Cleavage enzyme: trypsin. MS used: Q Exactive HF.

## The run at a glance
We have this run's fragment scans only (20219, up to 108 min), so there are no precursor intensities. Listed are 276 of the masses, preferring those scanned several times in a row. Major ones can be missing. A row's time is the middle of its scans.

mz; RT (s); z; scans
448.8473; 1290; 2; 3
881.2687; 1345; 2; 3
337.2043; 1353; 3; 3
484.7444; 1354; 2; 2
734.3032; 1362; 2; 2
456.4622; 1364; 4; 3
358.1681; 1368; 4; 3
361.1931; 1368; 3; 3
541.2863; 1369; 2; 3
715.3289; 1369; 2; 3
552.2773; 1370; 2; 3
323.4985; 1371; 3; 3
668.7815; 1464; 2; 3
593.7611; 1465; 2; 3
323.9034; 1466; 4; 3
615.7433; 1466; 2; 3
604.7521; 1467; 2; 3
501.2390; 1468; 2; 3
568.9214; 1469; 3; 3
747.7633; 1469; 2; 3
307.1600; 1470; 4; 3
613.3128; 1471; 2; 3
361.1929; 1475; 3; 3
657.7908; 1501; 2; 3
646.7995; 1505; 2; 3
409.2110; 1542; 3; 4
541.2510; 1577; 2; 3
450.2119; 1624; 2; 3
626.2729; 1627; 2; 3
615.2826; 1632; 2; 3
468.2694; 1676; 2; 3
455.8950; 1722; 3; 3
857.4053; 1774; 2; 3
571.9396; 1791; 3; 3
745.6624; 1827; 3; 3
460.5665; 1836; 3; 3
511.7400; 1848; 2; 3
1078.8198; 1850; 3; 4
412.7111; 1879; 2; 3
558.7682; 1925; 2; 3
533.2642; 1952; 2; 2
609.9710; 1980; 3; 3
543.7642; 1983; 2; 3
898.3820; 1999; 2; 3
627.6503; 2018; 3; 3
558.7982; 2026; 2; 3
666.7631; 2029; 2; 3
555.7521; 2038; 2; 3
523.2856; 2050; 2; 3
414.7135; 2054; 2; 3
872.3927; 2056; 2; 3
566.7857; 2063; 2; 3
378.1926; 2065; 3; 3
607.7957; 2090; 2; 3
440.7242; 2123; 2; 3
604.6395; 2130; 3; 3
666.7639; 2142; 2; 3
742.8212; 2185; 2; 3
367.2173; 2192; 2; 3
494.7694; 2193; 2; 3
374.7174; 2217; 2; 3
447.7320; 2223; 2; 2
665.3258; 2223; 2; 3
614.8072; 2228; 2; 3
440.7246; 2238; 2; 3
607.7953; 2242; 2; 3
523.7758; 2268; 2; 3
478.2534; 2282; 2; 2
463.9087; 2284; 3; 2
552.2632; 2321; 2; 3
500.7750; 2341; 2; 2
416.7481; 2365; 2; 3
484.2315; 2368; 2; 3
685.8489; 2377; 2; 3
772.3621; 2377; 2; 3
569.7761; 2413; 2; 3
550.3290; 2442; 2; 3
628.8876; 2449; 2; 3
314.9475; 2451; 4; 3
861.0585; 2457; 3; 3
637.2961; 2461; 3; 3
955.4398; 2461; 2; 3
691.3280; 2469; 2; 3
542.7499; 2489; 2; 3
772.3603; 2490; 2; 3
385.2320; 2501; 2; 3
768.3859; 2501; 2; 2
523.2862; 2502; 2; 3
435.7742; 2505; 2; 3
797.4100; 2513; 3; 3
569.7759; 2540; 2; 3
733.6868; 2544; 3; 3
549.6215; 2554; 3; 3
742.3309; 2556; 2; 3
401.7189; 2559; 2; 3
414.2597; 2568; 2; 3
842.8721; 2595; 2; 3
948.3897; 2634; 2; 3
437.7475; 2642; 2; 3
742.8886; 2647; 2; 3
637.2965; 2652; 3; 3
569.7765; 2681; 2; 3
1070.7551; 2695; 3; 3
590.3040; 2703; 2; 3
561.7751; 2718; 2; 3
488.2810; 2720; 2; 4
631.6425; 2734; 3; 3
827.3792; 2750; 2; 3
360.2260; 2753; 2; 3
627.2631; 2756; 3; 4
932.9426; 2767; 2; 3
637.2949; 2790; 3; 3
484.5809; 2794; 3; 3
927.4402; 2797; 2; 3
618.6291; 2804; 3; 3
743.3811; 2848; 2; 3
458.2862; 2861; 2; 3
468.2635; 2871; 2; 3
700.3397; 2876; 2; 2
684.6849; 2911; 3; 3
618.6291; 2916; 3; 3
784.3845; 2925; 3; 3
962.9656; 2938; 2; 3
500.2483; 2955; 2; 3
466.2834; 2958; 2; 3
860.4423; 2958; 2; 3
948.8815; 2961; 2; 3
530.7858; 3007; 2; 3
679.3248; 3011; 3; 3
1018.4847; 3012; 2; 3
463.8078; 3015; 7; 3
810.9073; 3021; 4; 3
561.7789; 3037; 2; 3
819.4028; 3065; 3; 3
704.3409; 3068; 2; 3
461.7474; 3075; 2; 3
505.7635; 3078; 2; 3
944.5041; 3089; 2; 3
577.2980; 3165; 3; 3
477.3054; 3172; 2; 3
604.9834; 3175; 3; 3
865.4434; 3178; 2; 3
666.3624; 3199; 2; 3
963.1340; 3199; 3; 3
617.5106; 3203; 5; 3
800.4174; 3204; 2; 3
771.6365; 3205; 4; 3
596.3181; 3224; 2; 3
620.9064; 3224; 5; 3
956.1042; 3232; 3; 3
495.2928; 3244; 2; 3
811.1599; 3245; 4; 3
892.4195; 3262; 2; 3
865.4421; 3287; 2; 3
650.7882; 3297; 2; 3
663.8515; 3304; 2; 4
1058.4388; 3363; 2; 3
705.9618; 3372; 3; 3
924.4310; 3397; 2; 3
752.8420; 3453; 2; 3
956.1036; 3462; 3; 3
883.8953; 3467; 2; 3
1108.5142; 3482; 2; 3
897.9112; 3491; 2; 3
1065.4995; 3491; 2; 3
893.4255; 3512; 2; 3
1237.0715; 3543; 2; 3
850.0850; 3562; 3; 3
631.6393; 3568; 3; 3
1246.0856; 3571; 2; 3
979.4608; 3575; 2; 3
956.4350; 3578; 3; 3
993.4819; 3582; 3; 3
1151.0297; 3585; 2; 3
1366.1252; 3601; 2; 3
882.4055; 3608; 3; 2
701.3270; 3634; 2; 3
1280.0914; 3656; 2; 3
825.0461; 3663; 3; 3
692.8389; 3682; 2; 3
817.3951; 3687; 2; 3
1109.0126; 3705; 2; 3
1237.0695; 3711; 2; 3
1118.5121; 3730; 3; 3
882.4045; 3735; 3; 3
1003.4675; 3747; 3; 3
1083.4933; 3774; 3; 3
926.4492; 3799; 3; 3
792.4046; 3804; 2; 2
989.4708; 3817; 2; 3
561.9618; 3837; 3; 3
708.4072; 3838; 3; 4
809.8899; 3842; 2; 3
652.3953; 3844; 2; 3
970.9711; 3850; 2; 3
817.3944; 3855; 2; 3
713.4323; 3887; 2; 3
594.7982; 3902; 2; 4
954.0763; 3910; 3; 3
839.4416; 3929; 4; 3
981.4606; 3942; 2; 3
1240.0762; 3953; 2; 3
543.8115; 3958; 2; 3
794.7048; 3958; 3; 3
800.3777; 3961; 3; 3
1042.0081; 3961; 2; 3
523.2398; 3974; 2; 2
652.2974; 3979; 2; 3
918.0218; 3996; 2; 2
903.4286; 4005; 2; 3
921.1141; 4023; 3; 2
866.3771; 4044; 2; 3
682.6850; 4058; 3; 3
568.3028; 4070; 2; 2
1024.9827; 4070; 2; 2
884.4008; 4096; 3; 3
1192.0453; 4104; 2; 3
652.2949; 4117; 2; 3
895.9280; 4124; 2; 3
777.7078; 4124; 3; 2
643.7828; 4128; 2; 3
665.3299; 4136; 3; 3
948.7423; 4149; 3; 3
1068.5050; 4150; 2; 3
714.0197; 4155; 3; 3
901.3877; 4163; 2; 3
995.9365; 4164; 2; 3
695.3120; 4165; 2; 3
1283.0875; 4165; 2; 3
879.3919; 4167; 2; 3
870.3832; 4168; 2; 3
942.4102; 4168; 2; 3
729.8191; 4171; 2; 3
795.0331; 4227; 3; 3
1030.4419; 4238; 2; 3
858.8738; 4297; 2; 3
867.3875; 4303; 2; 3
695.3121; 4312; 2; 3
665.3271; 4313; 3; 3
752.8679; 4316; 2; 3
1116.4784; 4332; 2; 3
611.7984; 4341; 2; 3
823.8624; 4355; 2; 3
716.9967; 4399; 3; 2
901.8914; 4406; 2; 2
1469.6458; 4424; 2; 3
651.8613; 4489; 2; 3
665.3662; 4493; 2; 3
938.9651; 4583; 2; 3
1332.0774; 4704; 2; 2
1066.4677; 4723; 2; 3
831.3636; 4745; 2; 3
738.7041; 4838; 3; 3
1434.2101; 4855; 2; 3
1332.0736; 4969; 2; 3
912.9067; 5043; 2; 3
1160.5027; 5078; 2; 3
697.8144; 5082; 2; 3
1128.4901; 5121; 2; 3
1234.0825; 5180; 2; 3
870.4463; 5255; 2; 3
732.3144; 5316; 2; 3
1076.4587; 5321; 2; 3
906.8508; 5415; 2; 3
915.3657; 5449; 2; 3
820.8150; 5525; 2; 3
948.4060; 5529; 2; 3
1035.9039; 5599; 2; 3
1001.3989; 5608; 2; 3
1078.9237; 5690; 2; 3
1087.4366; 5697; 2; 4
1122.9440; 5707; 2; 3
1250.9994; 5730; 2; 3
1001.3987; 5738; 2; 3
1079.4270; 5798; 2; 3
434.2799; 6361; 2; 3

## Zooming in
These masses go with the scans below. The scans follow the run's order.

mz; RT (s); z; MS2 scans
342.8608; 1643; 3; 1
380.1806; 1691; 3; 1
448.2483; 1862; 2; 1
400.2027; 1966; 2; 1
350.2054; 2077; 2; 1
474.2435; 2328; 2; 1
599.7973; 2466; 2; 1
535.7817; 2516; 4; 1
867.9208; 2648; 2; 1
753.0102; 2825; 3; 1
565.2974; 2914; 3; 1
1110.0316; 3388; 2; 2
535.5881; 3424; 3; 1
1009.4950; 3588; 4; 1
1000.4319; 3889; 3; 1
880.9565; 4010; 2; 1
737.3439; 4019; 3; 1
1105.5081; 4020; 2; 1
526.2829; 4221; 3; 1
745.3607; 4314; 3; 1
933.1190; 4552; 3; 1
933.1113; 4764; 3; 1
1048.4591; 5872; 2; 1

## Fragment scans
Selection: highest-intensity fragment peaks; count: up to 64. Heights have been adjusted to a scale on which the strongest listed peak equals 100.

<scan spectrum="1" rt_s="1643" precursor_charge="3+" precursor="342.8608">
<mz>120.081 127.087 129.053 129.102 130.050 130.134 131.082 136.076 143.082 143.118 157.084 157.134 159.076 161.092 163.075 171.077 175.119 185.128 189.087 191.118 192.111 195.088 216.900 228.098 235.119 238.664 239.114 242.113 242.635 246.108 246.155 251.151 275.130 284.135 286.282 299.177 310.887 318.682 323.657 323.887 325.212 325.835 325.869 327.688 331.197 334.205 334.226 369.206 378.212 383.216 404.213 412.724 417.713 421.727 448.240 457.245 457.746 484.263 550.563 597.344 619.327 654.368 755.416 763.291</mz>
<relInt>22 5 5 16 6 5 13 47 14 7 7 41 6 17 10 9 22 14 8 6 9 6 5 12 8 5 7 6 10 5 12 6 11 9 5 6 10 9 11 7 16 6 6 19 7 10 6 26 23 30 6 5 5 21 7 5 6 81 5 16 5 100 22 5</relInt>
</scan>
Labelled peaks: y1 +R at 175.12 | y2 +A at 246.16 | y3 +H at 383.22 | y3^2 at 192.11 | y4 +T at 484.26 | y4^2 at 242.64 | y5 +L at 597.34 | y5^2 at 299.18 | y6 +G at 654.37 | y6^2 at 327.69 | y7 +T at 755.42 | y7^2 at 378.21 | y8^2 +S at 421.73 | y9^2 +A at 457.25 | b2 +LA at 185.13 | y6-H2O^2 at 318.68 | y7-H2O^2 at 369.21 | y8-H2O^2 at 412.72 | y9-H2O^2 at 448.24 | a2 at 157.13 | AS-CO internal at 131.08 | AS internal at 159.08 | ST-CO internal at 161.09 | ST-H2O internal at 171.08 | ST internal at 189.09 | STG-H2O internal at 228.10 | TH internal at 239.11 | STG internal at 246.11
Best hit: LASTGLTHAR
Assignment confidence: 0.99
Close rivals: none

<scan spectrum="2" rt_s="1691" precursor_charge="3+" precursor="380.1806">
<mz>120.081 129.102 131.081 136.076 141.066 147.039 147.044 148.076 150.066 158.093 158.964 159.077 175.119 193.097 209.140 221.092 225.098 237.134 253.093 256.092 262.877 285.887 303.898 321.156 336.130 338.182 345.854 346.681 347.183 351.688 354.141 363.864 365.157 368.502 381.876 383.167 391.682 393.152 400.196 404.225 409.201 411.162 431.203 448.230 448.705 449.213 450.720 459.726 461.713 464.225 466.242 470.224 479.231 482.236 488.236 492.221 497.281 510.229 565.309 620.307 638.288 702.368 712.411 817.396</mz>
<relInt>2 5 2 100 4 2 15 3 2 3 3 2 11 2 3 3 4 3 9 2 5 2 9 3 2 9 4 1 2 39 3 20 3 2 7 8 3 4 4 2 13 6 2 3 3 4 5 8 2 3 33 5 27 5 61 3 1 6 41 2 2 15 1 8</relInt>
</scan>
Labelled peaks: y1 +R at 175.12 | y2 +Y at 338.18 | y3 +Q at 466.24 | y4 +V at 565.31 | y5 +H at 702.37 | y5^2 at 351.69 | y6 +D at 817.40 | y6^2 at 409.20 | y7^2 +T at 459.73 | y8^2 +G at 488.24 | b2 +YG at 221.09 | y1-NH3 at 158.09 | y2-NH3 at 321.16 | y3-H2O at 448.23 | y3-NH3 at 449.21 | y6-H2O^2 at 400.20 | y7-H2O^2 at 450.72 | y8-H2O^2 at 479.23 | a2 at 193.10 | GT-CO internal at 131.08 | GT-H2O internal at 141.07 | GT internal at 159.08 | HV-CO internal at 209.14 | DH-CO internal at 225.10 | HV internal at 237.13 | DH internal at 253.09 | TDH-H2O internal at 336.13 | TDH internal at 354.14 | GTDH internal at 411.16 | imm(Y) at 136.08
Best hit: YGTDHVQYR
Assignment confidence: 0.99
Close rivals: none

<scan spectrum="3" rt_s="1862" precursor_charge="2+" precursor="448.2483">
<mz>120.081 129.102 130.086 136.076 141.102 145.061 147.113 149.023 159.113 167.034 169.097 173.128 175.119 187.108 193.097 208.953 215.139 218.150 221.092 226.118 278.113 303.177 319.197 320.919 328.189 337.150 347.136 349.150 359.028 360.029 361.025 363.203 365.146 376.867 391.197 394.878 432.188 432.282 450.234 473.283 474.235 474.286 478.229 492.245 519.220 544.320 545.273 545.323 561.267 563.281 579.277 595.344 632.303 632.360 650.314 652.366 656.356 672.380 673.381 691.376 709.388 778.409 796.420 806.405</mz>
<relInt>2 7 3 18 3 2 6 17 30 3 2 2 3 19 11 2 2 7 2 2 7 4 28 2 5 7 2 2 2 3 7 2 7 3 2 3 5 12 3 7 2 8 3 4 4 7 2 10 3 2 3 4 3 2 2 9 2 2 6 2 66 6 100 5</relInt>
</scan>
Labelled peaks: y1 +K at 147.11 | y2 +A at 218.15 | y3 +T at 319.20 | y4 +I at 432.28 | y5 +Y at 595.34 | y6 +G at 652.37 | y7 +G at 709.39 | y8 +S at 796.42 | b2 +VS at 187.11 | y1-H2O at 129.10 | y1-NH3 at 130.09 | y7-H2O at 691.38 | y8-H2O at 778.41 | b2-H2O at 169.10 | b3-H2O at 226.12 | a2 at 159.11 | SG internal at 145.06 | IT internal at 215.14 | GGY internal at 278.11 | SGGY internal at 365.15 | GGYI internal at 391.20 | imm(Y) at 136.08
Best hit: VSGGYITAK
Assignment confidence: 0.99
Close rivals: none
Probably co-isolated: GYQAGIAGR [z=2] - y1 at 175.12 | b2 at 221.09 | y3 at 303.18 | b3 at 349.15 | y5 at 473.28 | y6 at 544.32 | y7 at 672.38

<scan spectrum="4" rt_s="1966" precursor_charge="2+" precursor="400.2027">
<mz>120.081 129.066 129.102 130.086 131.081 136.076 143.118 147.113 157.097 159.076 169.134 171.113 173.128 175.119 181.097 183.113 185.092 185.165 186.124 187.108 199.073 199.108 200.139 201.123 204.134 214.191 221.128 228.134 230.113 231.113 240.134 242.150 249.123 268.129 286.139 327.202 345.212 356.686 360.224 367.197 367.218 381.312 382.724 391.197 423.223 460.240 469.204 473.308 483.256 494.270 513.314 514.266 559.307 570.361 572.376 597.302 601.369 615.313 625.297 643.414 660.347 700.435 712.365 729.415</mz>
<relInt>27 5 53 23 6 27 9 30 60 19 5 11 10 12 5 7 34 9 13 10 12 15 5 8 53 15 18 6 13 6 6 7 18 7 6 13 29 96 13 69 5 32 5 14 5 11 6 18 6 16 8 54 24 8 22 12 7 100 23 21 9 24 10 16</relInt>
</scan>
Labelled peaks: y1 +K at 147.11 | y2 +G at 204.13 | y3 +Y at 367.20 | y4 +F at 514.27 | y5 +T at 615.31 | y6 +P at 712.37 | y6^2 at 356.69 | b2 +SP at 185.09 | b3 +T at 286.14 | y1-H2O at 129.10 | y1-NH3 at 130.09 | y2-H2O at 186.12 | y2-NH3 at 187.11 | y4-NH3^2 at 249.12 | y5-H2O at 597.30 | b3-H2O at 268.13 | a2 at 157.10 | p-H2O^2 at 391.20 | PT-CO internal at 171.11 | PT-H2O internal at 181.10 | PT internal at 199.11 | TFYG internal at 469.20 | imm(F) at 120.08 | imm(Y) at 136.08
Best hit: SPTFYGK
Assignment confidence: 0.99
Close rivals: none

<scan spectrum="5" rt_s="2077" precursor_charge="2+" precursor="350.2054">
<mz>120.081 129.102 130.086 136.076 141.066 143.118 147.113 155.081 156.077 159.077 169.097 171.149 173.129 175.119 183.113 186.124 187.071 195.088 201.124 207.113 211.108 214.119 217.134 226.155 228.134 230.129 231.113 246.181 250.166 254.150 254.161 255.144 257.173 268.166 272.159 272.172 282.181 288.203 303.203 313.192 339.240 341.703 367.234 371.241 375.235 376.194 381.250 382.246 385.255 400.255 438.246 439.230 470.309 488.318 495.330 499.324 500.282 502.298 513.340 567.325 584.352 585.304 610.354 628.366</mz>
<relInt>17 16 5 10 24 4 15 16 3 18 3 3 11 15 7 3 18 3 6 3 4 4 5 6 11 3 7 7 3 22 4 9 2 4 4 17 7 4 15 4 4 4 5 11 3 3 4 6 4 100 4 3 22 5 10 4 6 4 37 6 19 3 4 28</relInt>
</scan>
Labelled peaks: y1 +K at 147.11 | y2 +V at 246.18 | y3 +G at 303.20 | y4 +P at 400.26 | y5 +L at 513.34 | y5^2 at 257.17 | b2 +DA at 187.07 | y1-H2O at 129.10 | y1-NH3 at 130.09 | y4-H2O at 382.25 | a2 at 159.08 | a3 at 272.16 | PGV internal at 254.15 | LPG internal at 268.17 | ALP internal at 282.18 | LPGV internal at 367.23
Best hit: DALPGVK
Assignment confidence: 0.85
Close rivals: none

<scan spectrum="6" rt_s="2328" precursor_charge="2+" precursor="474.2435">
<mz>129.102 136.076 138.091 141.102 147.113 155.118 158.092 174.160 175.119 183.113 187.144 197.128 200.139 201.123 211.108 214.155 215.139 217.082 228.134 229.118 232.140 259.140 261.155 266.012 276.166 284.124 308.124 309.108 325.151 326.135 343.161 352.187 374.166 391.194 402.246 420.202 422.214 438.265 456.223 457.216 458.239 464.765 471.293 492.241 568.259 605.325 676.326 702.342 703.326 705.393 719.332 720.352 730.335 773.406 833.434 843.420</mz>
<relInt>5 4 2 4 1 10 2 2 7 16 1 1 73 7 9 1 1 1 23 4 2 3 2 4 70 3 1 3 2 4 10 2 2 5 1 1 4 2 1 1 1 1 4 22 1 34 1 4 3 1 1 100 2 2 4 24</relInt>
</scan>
Labelled peaks: y1 +R at 175.12 | y2 +T at 276.17 | y3 +D at 391.19 | y4 +T at 492.24 | y5 +I at 605.33 | y6 +D at 720.35 | y7 +L at 833.43 | b2 +NL at 228.13 | b3 +D at 343.16 | y1-NH3 at 158.09 | y2-NH3 at 259.14 | y3-NH3 at 374.17 | y6-H2O at 702.34 | y6-NH3 at 703.33 | b2-NH3 at 211.11 | b3-H2O at 325.15 | b3-NH3 at 326.14 | a2 at 200.14 | IT-CO internal at 187.14 | IT-H2O internal at 197.13 | LD-CO internal at 201.12 | IT internal at 215.14 | TD internal at 217.08 | LD internal at 229.12
Best hit: NLDITDTR
Assignment confidence: 0.99
Close rivals: none

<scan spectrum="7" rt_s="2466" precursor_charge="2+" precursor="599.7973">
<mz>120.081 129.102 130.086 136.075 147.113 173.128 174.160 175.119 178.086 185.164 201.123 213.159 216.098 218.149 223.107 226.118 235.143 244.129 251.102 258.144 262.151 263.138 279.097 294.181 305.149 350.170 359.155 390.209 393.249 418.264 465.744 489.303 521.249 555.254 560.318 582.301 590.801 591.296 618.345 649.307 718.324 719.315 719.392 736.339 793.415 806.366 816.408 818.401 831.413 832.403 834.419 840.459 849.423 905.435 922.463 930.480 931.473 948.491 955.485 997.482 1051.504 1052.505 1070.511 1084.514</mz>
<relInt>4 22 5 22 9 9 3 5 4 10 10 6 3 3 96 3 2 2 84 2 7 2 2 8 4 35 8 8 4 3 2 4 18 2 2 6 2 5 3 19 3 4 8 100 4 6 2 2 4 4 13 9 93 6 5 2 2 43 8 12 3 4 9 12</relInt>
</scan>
Labelled peaks: y1 +R at 175.12 | y2 +S at 262.15 | y3 +Q at 390.21 | y4 +M at 521.25 | y5 +Q at 649.31 | y6 +S at 736.34 | y7 +L at 849.42 | y8 +V at 948.49 | b2 +SY at 251.10 | b3 +V at 350.17 | y6-H2O at 718.32 | y6-NH3 at 719.32 | y7-H2O at 831.41 | y7-NH3 at 832.40 | y8-H2O at 930.48 | y8-NH3 at 931.47 | y8-H2O^2 at 465.74 | a2 at 223.11 | LS-CO internal at 173.13 | VL-CO internal at 185.16 | LS internal at 201.12 | VL internal at 213.16 | SQ internal at 216.10 | YV-CO internal at 235.14 | YV internal at 263.14 | imm(Y) at 136.08
Best hit: SYVLSQMQSR
Assignment confidence: 0.99
Close rivals: none

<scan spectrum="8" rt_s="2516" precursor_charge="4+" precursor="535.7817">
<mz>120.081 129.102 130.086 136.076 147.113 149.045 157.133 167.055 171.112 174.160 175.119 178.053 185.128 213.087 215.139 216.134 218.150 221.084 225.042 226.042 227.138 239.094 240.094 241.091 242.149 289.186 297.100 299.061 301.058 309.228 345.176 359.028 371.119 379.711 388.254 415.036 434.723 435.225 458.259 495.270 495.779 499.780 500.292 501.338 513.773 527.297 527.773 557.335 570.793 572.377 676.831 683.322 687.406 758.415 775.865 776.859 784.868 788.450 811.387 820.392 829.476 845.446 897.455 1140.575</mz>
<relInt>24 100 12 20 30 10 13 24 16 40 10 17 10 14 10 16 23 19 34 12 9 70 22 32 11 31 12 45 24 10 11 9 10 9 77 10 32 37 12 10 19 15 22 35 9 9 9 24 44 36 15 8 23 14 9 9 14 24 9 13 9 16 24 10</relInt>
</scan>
Labelled peaks: y1 +K at 147.11 | y2 +A at 218.15 | y3 +A at 289.19 | y4 +V at 388.25 | y5 +I at 501.34 | y6 +A at 572.38 | y7 +D at 687.41 | y8 +T at 788.45 | b2 +SK at 216.13 | b3 +E at 345.18 | b4 +L at 458.26 | b9^2 at 513.77 | b10 +N at 1140.58 | b10^2 at 570.79 | b12^2 +PD at 676.83 | b14^2 +TD at 784.87 | b15^2 +A at 820.39 | y1-H2O at 129.10 | y1-NH3 at 130.09 | b14-H2O^2 at 775.87 | b15-H2O^2 at 811.39 | VAA internal at 242.15 | imm(F) at 120.08
Best hit: SKELVFGHQNPDTDAIVAAK
Assignment confidence: 0.99
Close rivals: none

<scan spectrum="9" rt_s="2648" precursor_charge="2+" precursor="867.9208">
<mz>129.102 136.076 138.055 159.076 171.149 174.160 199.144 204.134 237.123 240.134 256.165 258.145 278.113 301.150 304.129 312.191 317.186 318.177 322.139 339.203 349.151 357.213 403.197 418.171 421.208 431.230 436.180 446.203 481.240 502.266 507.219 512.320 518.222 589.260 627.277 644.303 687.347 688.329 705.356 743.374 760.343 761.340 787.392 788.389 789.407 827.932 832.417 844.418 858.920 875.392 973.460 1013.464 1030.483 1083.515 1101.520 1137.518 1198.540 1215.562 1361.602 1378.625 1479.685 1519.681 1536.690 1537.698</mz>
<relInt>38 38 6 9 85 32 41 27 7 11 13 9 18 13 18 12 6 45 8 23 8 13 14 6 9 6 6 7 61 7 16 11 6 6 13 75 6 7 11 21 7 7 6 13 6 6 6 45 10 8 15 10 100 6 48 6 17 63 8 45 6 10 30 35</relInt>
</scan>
Labelled peaks: y2 +GK at 204.13 | y3 +N at 318.18 | y4 +Y at 481.24 | y5 +Y at 644.30 | y6 +V at 743.37 | y7 +T at 844.42 | y8 +E at 973.46 | y9 +G at 1030.48 | y10 +A at 1101.52 | y11 +N at 1215.56 | y12 +Y at 1378.63 | y13 +T at 1479.69 | y14 +G at 1536.69 | b2 +VV at 199.14 | b3 +G at 256.17 | b4 +T at 357.21 | b7 +YNA at 705.36 | y1-H2O at 129.10 | y3-NH3 at 301.15 | y5-NH3 at 627.28 | y9-NH3 at 1013.46 | y10-H2O at 1083.52 | y11-NH3 at 1198.54 | y12-NH3 at 1361.60 | y14-NH3 at 1519.68 | y14-NH3^2 at 760.34 | b4-H2O at 339.20 | b5-H2O at 502.27 | b7-H2O at 687.35 | b7-NH3 at 688.33 | a2 at 171.15 | p-H2O^2 at 858.92 | GT internal at 159.08 | VGT-H2O internal at 240.13 | VGT internal at 258.15 | YN internal at 278.11 | GTY-H2O internal at 304.13 | GTY internal at 322.14 | YNA internal at 349.15 | VGTY internal at 421.21 | GTYN internal at 436.18 | imm(Y) at 136.08 | y14 M+1 at 1537.70
Best hit: VVGTYNAGETVYYNGK
Assignment confidence: 0.99
Close rivals: none

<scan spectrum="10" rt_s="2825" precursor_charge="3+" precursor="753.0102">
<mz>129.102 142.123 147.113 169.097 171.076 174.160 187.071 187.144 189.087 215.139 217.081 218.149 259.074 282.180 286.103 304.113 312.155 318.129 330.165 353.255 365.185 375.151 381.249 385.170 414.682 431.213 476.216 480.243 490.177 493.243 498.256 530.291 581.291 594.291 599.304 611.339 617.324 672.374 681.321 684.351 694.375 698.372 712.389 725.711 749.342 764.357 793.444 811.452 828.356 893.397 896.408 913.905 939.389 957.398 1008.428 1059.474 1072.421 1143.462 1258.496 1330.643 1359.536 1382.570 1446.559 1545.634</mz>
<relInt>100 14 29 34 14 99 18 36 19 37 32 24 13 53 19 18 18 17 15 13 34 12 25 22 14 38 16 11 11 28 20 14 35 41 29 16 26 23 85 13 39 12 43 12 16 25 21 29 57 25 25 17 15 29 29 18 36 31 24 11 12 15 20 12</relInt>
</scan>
Labelled peaks: y1 +K at 147.11 | y2 +A at 218.15 | y3 +M[Oxidation] at 365.19 | y4 +Q at 493.24 | y5 +T at 594.29 | y6 +S at 681.32 | y7 +M[Oxidation] at 828.36 | y7^2 at 414.68 | y8 +E at 957.40 | y9 +D at 1072.42 | y10 +A at 1143.46 | y11 +D at 1258.50 | y12 +T at 1359.54 | y13 +S at 1446.56 | y14 +V at 1545.63 | y17^2 +PAI at 913.91 | b2 +LT at 215.14 | b3 +D at 330.17 | b4 +T at 431.21 | b6 +PA at 599.30 | b7 +I at 712.39 | b8 +V at 811.45 | y1-H2O at 129.10 | y4-NH3 at 476.22 | y5-CH4SO at 530.29 | y6-CH4SO at 617.32 | y7-CH4SO at 764.36 | y8-CH4SO at 893.40 | y8-H2O at 939.39 | y9-CH4SO at 1008.43 | y13-CH4SO at 1382.57 | b3-H2O at 312.16 | b6-H2O at 581.29 | b7-H2O at 694.38 | b8-H2O at 793.44 | a2 at 187.14 | PA internal at 169.10 | ST-H2O internal at 171.08 | DA internal at 187.07 | ST internal at 189.09 | TD internal at 217.08 | PAI internal at 282.18 | STD-H2O internal at 286.10 | STD internal at 304.11 | TDT internal at 318.13 | STDA internal at 375.15 | PAIV internal at 381.25 | DTPA internal at 385.17
Best hit: LTDTPAIVSTDADEM[Oxidation]STQM[Oxidation]AK
Assignment confidence: 0.99
Close rivals: none

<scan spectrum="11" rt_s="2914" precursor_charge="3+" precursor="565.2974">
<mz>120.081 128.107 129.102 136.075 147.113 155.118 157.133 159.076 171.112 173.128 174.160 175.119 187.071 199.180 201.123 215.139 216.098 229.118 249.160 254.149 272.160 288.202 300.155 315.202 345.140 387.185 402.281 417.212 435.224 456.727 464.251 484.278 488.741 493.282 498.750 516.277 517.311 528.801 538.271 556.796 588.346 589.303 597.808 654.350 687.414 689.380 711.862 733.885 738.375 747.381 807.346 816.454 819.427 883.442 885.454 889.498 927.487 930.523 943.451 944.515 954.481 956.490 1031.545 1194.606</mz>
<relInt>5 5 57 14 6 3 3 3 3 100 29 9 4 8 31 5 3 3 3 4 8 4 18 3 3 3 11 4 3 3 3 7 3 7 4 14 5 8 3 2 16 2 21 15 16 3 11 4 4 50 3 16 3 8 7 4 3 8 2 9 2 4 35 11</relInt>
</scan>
Labelled peaks: y1 +R at 175.12 | y3 +KV at 402.28 | y4 +D at 517.31 | y5 +A at 588.35 | y6 +V at 687.41 | y7 +E at 816.45 | y8 +Q at 944.52 | y9 +S at 1031.55 | y9^2 at 516.28 | y10 +Y at 1194.61 | y10^2 at 597.81 | y11^2 +L at 654.35 | y12^2 +D at 711.86 | y13^2 +A at 747.38 | b2 +TV at 201.12 | b3 +A at 272.16 | b4 +D at 387.19 | y8-NH3 at 927.49 | y8-NH3^2 at 464.25 | y13-H2O^2 at 738.38 | b3-H2O at 254.15 | a2 at 173.13 | AD-CO internal at 159.08 | VA internal at 171.11 | AD internal at 187.07 | SQ internal at 216.10 | DL internal at 229.12 | ADL internal at 300.16 | SQE internal at 345.14 | imm(Y) at 136.08
Best hit: TVADLYSQEVADKVR
Assignment confidence: 0.99
Close rivals: none

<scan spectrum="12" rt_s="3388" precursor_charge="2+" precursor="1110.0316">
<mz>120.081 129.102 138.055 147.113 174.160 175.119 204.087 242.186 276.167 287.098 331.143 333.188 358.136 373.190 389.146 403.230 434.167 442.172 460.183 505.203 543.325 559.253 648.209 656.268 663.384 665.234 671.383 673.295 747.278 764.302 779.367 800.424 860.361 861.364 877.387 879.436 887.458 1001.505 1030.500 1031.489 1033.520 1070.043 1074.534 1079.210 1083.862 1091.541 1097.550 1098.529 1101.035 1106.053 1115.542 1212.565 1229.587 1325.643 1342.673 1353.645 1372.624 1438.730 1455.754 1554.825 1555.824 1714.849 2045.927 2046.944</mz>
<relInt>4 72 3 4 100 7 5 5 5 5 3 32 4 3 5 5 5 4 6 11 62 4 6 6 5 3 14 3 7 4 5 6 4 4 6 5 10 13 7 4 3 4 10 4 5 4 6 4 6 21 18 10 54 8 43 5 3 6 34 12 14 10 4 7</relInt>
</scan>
Labelled peaks: y1 +R at 175.12 | y2 +T at 276.17 | y3 +G at 333.19 | y5 +PI at 543.33 | y6 +Q at 671.38 | y7 +E at 800.42 | y8 +S at 887.46 | y9 +N at 1001.51 | y10 +N at 1115.54 | y11 +N at 1229.59 | y12 +L at 1342.67 | y13 +L at 1455.75 | y14 +V at 1554.83 | y15 +C[Carbamidomethyl] at 1714.85 | b4 at 434.17 | b5 +A at 505.20 | b6 +C[Carbamidomethyl] at 665.23 | b7 +V at 764.30 | b8 +L at 877.39 | y11-NH3 at 1212.57 | y12-NH3 at 1325.64 | y13-NH3 at 1438.73 | b6-NH3 at 648.21 | b7-NH3 at 747.28 | b8-NH3 at 860.36 | DGN internal at 287.10 | AC[Carbamidomethyl]V internal at 331.14 | DGNA internal at 358.14 | C[Carbamidomethyl]VL internal at 373.19 | imm(F) at 120.08 | b8-NH3 M+1 at 861.36 | y14 M+1 at 1555.82
Best hit: FDGNAC[Carbamidomethyl]VLLNNNSEQPIGTR
Assignment confidence: 0.50
Close rivals: FDGNAC[Carbamidomethyl]VILNNNSEQPIGTR, probability 0.50

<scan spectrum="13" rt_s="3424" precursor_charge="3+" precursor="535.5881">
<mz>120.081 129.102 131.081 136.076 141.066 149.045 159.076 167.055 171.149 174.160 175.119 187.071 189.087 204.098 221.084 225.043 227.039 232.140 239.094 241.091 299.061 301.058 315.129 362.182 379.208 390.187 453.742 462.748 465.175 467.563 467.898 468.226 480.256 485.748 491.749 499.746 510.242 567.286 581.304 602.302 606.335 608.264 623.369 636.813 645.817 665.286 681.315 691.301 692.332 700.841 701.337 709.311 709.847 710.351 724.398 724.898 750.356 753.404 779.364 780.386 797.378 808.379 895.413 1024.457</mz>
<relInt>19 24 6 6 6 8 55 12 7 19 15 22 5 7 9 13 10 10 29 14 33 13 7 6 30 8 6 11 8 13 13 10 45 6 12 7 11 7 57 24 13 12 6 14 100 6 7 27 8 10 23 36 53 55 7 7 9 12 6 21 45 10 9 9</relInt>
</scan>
Labelled peaks: no ion series assigned
Best hit: no reliable match

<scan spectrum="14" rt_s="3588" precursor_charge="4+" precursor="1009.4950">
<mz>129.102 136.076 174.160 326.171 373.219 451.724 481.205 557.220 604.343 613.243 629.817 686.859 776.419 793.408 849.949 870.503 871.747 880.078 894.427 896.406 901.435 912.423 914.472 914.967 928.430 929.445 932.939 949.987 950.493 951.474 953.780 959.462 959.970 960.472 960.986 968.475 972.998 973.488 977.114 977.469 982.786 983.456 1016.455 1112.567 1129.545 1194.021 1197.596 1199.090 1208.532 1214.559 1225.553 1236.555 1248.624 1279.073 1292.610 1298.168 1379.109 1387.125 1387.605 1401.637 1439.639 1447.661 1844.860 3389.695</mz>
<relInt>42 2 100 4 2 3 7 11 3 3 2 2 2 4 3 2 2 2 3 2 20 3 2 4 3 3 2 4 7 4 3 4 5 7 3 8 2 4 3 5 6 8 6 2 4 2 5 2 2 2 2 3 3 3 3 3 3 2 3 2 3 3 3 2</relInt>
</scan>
Labelled peaks: y3 +PTR at 373.22 | y8 at 901.44 | y9 +D at 1016.46 | y10 +L at 1129.55 | y11 +Y at 1292.61 | y12 +M[Oxidation] at 1439.64 | b12^2 at 629.82 | b15^2 +IVD at 793.41 | b16^2 +I at 849.95 | b17^2 +E at 914.47 | b18^2 +A at 949.99 | b21^2 +PID at 1112.57 | b24^2 +ASN at 1248.62 | b25^2 +V at 1298.17 | b8-NH3^2 at 451.72 | imm(Y) at 136.08 | b17^2 M+1 at 914.97 | b18^2 M+1 at 950.49
Best hit: HQKPTNVNPQGGIVDIEAPIDASNVM[Oxidation]YLDPSTNEPTR isolated at M+1
Assignment confidence: 0.90
Close rivals: none

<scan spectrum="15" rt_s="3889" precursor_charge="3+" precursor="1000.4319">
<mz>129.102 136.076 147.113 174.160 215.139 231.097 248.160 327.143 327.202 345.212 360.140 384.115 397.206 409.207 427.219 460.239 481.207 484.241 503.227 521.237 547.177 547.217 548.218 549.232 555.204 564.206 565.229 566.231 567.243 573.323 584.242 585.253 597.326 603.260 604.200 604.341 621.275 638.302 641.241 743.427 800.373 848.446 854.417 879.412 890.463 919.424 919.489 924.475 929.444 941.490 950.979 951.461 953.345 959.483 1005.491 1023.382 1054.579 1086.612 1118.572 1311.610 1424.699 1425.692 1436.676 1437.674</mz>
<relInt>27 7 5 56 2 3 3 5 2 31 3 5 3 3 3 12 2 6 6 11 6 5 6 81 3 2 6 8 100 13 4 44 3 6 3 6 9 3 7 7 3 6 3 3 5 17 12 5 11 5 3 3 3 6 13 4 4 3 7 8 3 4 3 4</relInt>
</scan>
Labelled peaks: no ion series assigned
Best hit: unassigned

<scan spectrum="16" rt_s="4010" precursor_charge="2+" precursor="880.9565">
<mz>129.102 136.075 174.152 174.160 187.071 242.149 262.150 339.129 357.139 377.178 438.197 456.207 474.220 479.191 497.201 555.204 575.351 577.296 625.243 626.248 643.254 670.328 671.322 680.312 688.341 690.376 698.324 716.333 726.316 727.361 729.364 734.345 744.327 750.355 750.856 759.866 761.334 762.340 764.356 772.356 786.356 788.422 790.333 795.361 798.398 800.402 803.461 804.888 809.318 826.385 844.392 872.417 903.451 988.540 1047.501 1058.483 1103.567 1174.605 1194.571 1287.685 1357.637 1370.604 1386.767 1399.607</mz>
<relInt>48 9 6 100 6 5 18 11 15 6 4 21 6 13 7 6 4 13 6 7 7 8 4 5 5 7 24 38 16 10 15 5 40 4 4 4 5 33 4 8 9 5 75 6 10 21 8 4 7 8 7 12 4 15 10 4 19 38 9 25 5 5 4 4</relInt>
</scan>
Labelled peaks: y2 +SR at 262.15 | y3 +D at 377.18 | y5 +TV at 577.30 | y6 +I at 690.38 | y7 +L at 803.46 | y9 +GQ at 988.54 | y10 +D at 1103.57 | y11 +A at 1174.61 | y12 +I at 1287.69 | y13 +V at 1386.77 | b2 +DA at 187.07 | b5 +TSV at 474.22 | b4-H2O at 357.14 | b5-H2O at 456.21
Best hit: DATSVIADGQLITVDSR
Assignment confidence: 0.99
Close rivals: none

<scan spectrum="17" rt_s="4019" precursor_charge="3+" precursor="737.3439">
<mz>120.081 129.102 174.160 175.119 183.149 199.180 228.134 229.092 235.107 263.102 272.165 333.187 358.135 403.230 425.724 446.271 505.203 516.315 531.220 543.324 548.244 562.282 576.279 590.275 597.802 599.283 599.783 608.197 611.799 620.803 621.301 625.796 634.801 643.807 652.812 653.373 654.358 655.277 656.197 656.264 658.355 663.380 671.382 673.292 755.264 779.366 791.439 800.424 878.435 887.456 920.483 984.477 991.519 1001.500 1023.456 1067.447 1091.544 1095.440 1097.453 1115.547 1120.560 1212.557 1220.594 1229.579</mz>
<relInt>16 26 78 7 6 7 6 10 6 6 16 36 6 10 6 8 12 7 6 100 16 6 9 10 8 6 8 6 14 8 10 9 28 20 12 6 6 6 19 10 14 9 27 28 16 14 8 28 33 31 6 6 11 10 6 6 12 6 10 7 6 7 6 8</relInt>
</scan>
Labelled peaks: y1 +R at 175.12 | y3 +GT at 333.19 | y4 +I at 446.27 | y5 +P at 543.32 | y5^2 at 272.17 | y6 +Q at 671.38 | y7 +E at 800.42 | y8 +S at 887.46 | y9 +N at 1001.50 | y10 +N at 1115.55 | y11 +N at 1229.58 | b2 +FD at 263.10 | b5 +GNA at 505.20 | b6 +C[Trioxidation] at 656.20 | b7 +V at 755.26 | y6-H2O at 653.37 | y6-NH3 at 654.36 | y9-NH3 at 984.48 | y11-NH3 at 1212.56 | y19-NH3^2 at 1023.46 | a2 at 235.11 | LN internal at 228.13 | NN internal at 229.09 | DGNA internal at 358.14 | imm(F) at 120.08
Best hit: FDGNAC[Trioxidation]VLLNNNSEQPIGTR
Assignment confidence: 0.45
Close rivals: FDGNAC[Trioxidation]VILNNNSEQPIGTR, probability 0.45

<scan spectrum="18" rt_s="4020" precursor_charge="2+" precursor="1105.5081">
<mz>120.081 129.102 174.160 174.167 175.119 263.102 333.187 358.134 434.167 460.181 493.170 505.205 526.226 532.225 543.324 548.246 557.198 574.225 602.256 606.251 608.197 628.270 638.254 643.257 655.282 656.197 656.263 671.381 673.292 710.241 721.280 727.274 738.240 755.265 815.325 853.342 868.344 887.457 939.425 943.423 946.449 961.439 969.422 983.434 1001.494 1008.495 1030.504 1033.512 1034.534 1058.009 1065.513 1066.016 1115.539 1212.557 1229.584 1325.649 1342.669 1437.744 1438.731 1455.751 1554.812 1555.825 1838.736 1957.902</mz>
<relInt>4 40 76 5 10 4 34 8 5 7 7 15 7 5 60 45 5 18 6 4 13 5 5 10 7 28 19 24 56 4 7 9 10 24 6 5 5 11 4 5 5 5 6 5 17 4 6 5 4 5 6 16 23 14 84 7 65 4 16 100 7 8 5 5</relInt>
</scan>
Labelled peaks: y1 +R at 175.12 | y3 +GT at 333.19 | y5 +PI at 543.32 | y6 +Q at 671.38 | y8 +SE at 887.46 | y9 +N at 1001.49 | y10 +N at 1115.54 | y11 +N at 1229.58 | y12 +L at 1342.67 | y13 +L at 1455.75 | y14 +V at 1554.81 | b2 +FD at 263.10 | b4 +GN at 434.17 | b5 +A at 505.21 | b6 +C[Trioxidation] at 656.20 | b7 +V at 755.27 | b8 +L at 868.34 | y11-NH3 at 1212.56 | y12-NH3 at 1325.65 | y13-H2O at 1437.74 | y13-NH3 at 1438.73 | b7-NH3 at 738.24 | a7 at 727.27 | DGNA internal at 358.13 | imm(F) at 120.08 | y14 M+1 at 1555.83
Best hit: FDGNAC[Trioxidation]VLLNNNSEQPIGTR
Assignment confidence: 0.45
Close rivals: FDGNAC[Trioxidation]VILNNNSEQPIGTR, probability 0.45

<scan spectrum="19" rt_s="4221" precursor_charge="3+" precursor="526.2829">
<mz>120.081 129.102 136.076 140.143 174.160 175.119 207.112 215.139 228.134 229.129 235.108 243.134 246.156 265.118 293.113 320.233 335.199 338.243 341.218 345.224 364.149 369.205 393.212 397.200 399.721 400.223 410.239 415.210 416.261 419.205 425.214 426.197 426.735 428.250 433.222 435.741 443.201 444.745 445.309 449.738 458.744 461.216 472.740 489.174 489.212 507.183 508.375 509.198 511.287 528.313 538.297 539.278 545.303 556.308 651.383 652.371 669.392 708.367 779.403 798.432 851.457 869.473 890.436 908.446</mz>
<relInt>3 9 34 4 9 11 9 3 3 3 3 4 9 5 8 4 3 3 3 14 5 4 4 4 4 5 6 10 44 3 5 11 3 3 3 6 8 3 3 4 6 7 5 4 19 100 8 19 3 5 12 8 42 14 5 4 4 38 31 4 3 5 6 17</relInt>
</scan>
Labelled peaks: y1 +R at 175.12 | y2 +A at 246.16 | y3 +V at 345.22 | y4 +A at 416.26 | y5 +E at 545.30 | y6 +Y at 708.37 | y7 +A at 779.40 | y8 +E at 908.45 | b6 at 556.31 | b7 +I at 669.39 | b8 +E at 798.43 | b9 +A at 869.47 | y2-NH3 at 229.13 | y8-H2O at 890.44 | b5-H2O at 425.21 | b5-NH3 at 426.20 | b6-H2O at 538.30 | b6-NH3 at 539.28 | b7-H2O at 651.38 | b7-NH3 at 652.37 | b9-H2O at 851.46 | a6 at 528.31 | AY-CO internal at 207.11 | IE-CO internal at 215.14 | LGG internal at 228.13 | AY internal at 235.11 | IE internal at 243.13 | YE-CO internal at 265.12 | YE internal at 293.11 | LGGL internal at 341.22 | EAY internal at 364.15 | imm(Y) at 136.08
Best hit: QSLGGLIEAYEAVAR
Assignment confidence: 0.99
Close rivals: none

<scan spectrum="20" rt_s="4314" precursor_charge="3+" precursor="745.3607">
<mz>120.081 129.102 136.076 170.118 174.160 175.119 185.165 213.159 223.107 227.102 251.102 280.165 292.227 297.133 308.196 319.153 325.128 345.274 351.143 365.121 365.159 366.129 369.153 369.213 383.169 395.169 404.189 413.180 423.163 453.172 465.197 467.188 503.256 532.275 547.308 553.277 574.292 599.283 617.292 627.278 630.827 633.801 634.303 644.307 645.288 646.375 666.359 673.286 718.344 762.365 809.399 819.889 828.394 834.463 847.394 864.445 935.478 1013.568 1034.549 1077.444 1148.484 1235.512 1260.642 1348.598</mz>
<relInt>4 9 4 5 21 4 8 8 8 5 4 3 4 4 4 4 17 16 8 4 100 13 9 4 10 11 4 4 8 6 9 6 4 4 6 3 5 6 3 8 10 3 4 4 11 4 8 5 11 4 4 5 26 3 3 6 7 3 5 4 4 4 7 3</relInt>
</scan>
Labelled peaks: y1 +R at 175.12 | y3 +ND at 404.19 | y4 +V at 503.26 | y5 +A at 574.29 | y7 +GS at 718.34 | y8 +E at 847.39 | y10 +DD at 1077.44 | y11 +A at 1148.48 | y12 +S at 1235.51 | y13 +L at 1348.60 | y16^2 +PPL at 828.39 | b2 +SY at 251.10 | b3 +D at 366.13 | b4 +V at 465.20 | y16-NH3^2 at 819.89 | a2 at 223.11 | LPP internal at 308.20 | imm(Y) at 136.08
Best hit: SYDVLPPLLSADDEGSAVNDR isolated at M+1
Assignment confidence: 0.99
Close rivals: none

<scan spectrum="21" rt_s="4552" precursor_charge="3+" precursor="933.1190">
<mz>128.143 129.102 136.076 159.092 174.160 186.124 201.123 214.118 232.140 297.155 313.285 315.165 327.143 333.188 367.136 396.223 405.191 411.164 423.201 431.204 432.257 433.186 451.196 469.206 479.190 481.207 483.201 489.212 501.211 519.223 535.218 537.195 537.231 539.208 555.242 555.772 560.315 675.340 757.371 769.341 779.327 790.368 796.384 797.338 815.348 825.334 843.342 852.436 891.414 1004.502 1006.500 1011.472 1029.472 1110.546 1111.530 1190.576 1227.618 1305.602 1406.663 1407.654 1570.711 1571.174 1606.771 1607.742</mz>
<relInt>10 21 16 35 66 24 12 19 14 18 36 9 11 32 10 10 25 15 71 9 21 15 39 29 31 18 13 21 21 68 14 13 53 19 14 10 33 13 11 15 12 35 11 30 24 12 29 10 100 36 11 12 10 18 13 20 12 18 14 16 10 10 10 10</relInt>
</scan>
Labelled peaks: y2 +GR at 232.14 | y3 +T at 333.19 | y4 +V at 432.26 | y6 +GA at 560.32 | y7 +D at 675.34 | y8 +D at 790.37 | y9 +T at 891.41 | y10 +L at 1004.50 | y11 +W at 1190.58 | y12 +D at 1305.60 | y13 +T at 1406.66 | b2 +NV at 214.12 | b3 +T at 315.17 | b7 at 757.37 | b10 +NGT at 1029.47 | b12 +VV at 1227.62 | b15 +YTD at 1606.77 | b3-H2O at 297.16 | b4-H2O at 396.22 | b10-H2O at 1011.47 | b11-H2O at 1110.55 | b11-NH3 at 1111.53 | a2 at 186.12 | imm(Y) at 136.08 | imm(W) at 159.09
Best hit: NVTVDEVNGTVVYTDWLTDDGAVTGR isolated at M+1
Assignment confidence: 0.99
Close rivals: none

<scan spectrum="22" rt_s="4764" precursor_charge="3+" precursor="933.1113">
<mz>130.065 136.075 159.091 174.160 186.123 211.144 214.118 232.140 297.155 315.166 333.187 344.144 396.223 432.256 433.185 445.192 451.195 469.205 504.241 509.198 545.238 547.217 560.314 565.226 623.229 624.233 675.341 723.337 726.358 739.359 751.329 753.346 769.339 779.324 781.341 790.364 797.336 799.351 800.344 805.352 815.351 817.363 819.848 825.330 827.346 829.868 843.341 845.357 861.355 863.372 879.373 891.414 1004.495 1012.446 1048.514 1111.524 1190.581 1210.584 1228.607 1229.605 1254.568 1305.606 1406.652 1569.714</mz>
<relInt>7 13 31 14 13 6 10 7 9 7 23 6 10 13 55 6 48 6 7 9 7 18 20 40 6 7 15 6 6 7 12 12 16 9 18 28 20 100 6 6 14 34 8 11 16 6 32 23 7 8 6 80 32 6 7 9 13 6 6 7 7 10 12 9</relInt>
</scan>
Labelled peaks: y2 +GR at 232.14 | y3 +T at 333.19 | y4 +V at 432.26 | y6 +GA at 560.31 | y7 +D at 675.34 | y8 +D at 790.36 | y9 +T at 891.41 | y10 +L at 1004.50 | y11 +W at 1190.58 | y12 +D at 1305.61 | y13 +T at 1406.65 | y14 +Y at 1569.71 | b2 +NV at 214.12 | b3 +T at 315.17 | b12 at 1228.61 | b3-H2O at 297.16 | b4-H2O at 396.22 | b7-H2O at 739.36 | b11-H2O at 1111.52 | b12-H2O at 1210.58 | a2 at 186.12 | VDE internal at 344.14 | TVDE internal at 445.19 | imm(Y) at 136.08 | imm(W) at 159.09 | b12 M+1 at 1229.61
Best hit: NVTVDEVN[Deamidated]GTVVYTDWLTDDGAVTGR
Assignment confidence: 0.90
Close rivals: none

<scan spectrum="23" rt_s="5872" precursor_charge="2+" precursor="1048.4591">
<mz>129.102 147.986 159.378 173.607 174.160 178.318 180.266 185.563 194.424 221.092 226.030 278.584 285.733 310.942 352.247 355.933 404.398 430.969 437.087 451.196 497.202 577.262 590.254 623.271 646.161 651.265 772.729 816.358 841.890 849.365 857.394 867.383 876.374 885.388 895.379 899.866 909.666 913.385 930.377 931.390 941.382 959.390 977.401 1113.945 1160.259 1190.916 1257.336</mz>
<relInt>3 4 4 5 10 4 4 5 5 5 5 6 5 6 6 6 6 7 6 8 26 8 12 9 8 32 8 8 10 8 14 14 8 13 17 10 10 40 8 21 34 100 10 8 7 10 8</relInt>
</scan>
Labelled peaks: no ion series assigned
Best hit: not identified

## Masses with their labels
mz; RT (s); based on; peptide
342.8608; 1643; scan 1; LASTGLTHAR
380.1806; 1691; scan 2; YGTDHVQYR
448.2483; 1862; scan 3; VSGGYITAK
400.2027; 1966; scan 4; SPTFYGK
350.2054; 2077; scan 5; DALPGVK
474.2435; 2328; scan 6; NLDITDTR
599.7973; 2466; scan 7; SYVLSQMQSR
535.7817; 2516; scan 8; SKELVFGHQNPDTDAIVAAK
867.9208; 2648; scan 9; VVGTYNAGETVYYNGK
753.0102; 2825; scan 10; LTDTPAIVSTDADEM[Oxidation]STQM[Oxidation]AK
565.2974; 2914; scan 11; TVADLYSQEVADKVR
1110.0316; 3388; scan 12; FDGNAC[Carbamidomethyl]VLLNNNSEQPIGTR (I or L uncertain)
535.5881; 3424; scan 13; unknown
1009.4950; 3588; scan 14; HQKPTNVNPQGGIVDIEAPIDASNVM[Oxidation]YLDPSTNEPTR isolated at M+1
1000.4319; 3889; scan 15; unknown
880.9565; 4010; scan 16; DATSVIADGQLITVDSR
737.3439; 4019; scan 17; FDGNAC[Trioxidation]VLLNNNSEQPIGTR (I or L uncertain)
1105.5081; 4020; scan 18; FDGNAC[Trioxidation]VLLNNNSEQPIGTR (I or L uncertain)
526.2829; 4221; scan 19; QSLGGLIEAYEAVAR
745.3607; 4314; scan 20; SYDVLPPLLSADDEGSAVNDR isolated at M+1
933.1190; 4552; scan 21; NVTVDEVNGTVVYTDWLTDDGAVTGR isolated at M+1
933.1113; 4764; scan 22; NVTVDEVN[Deamidated]GTVVYTDWLTDDGAVTGR
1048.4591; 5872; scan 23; unknown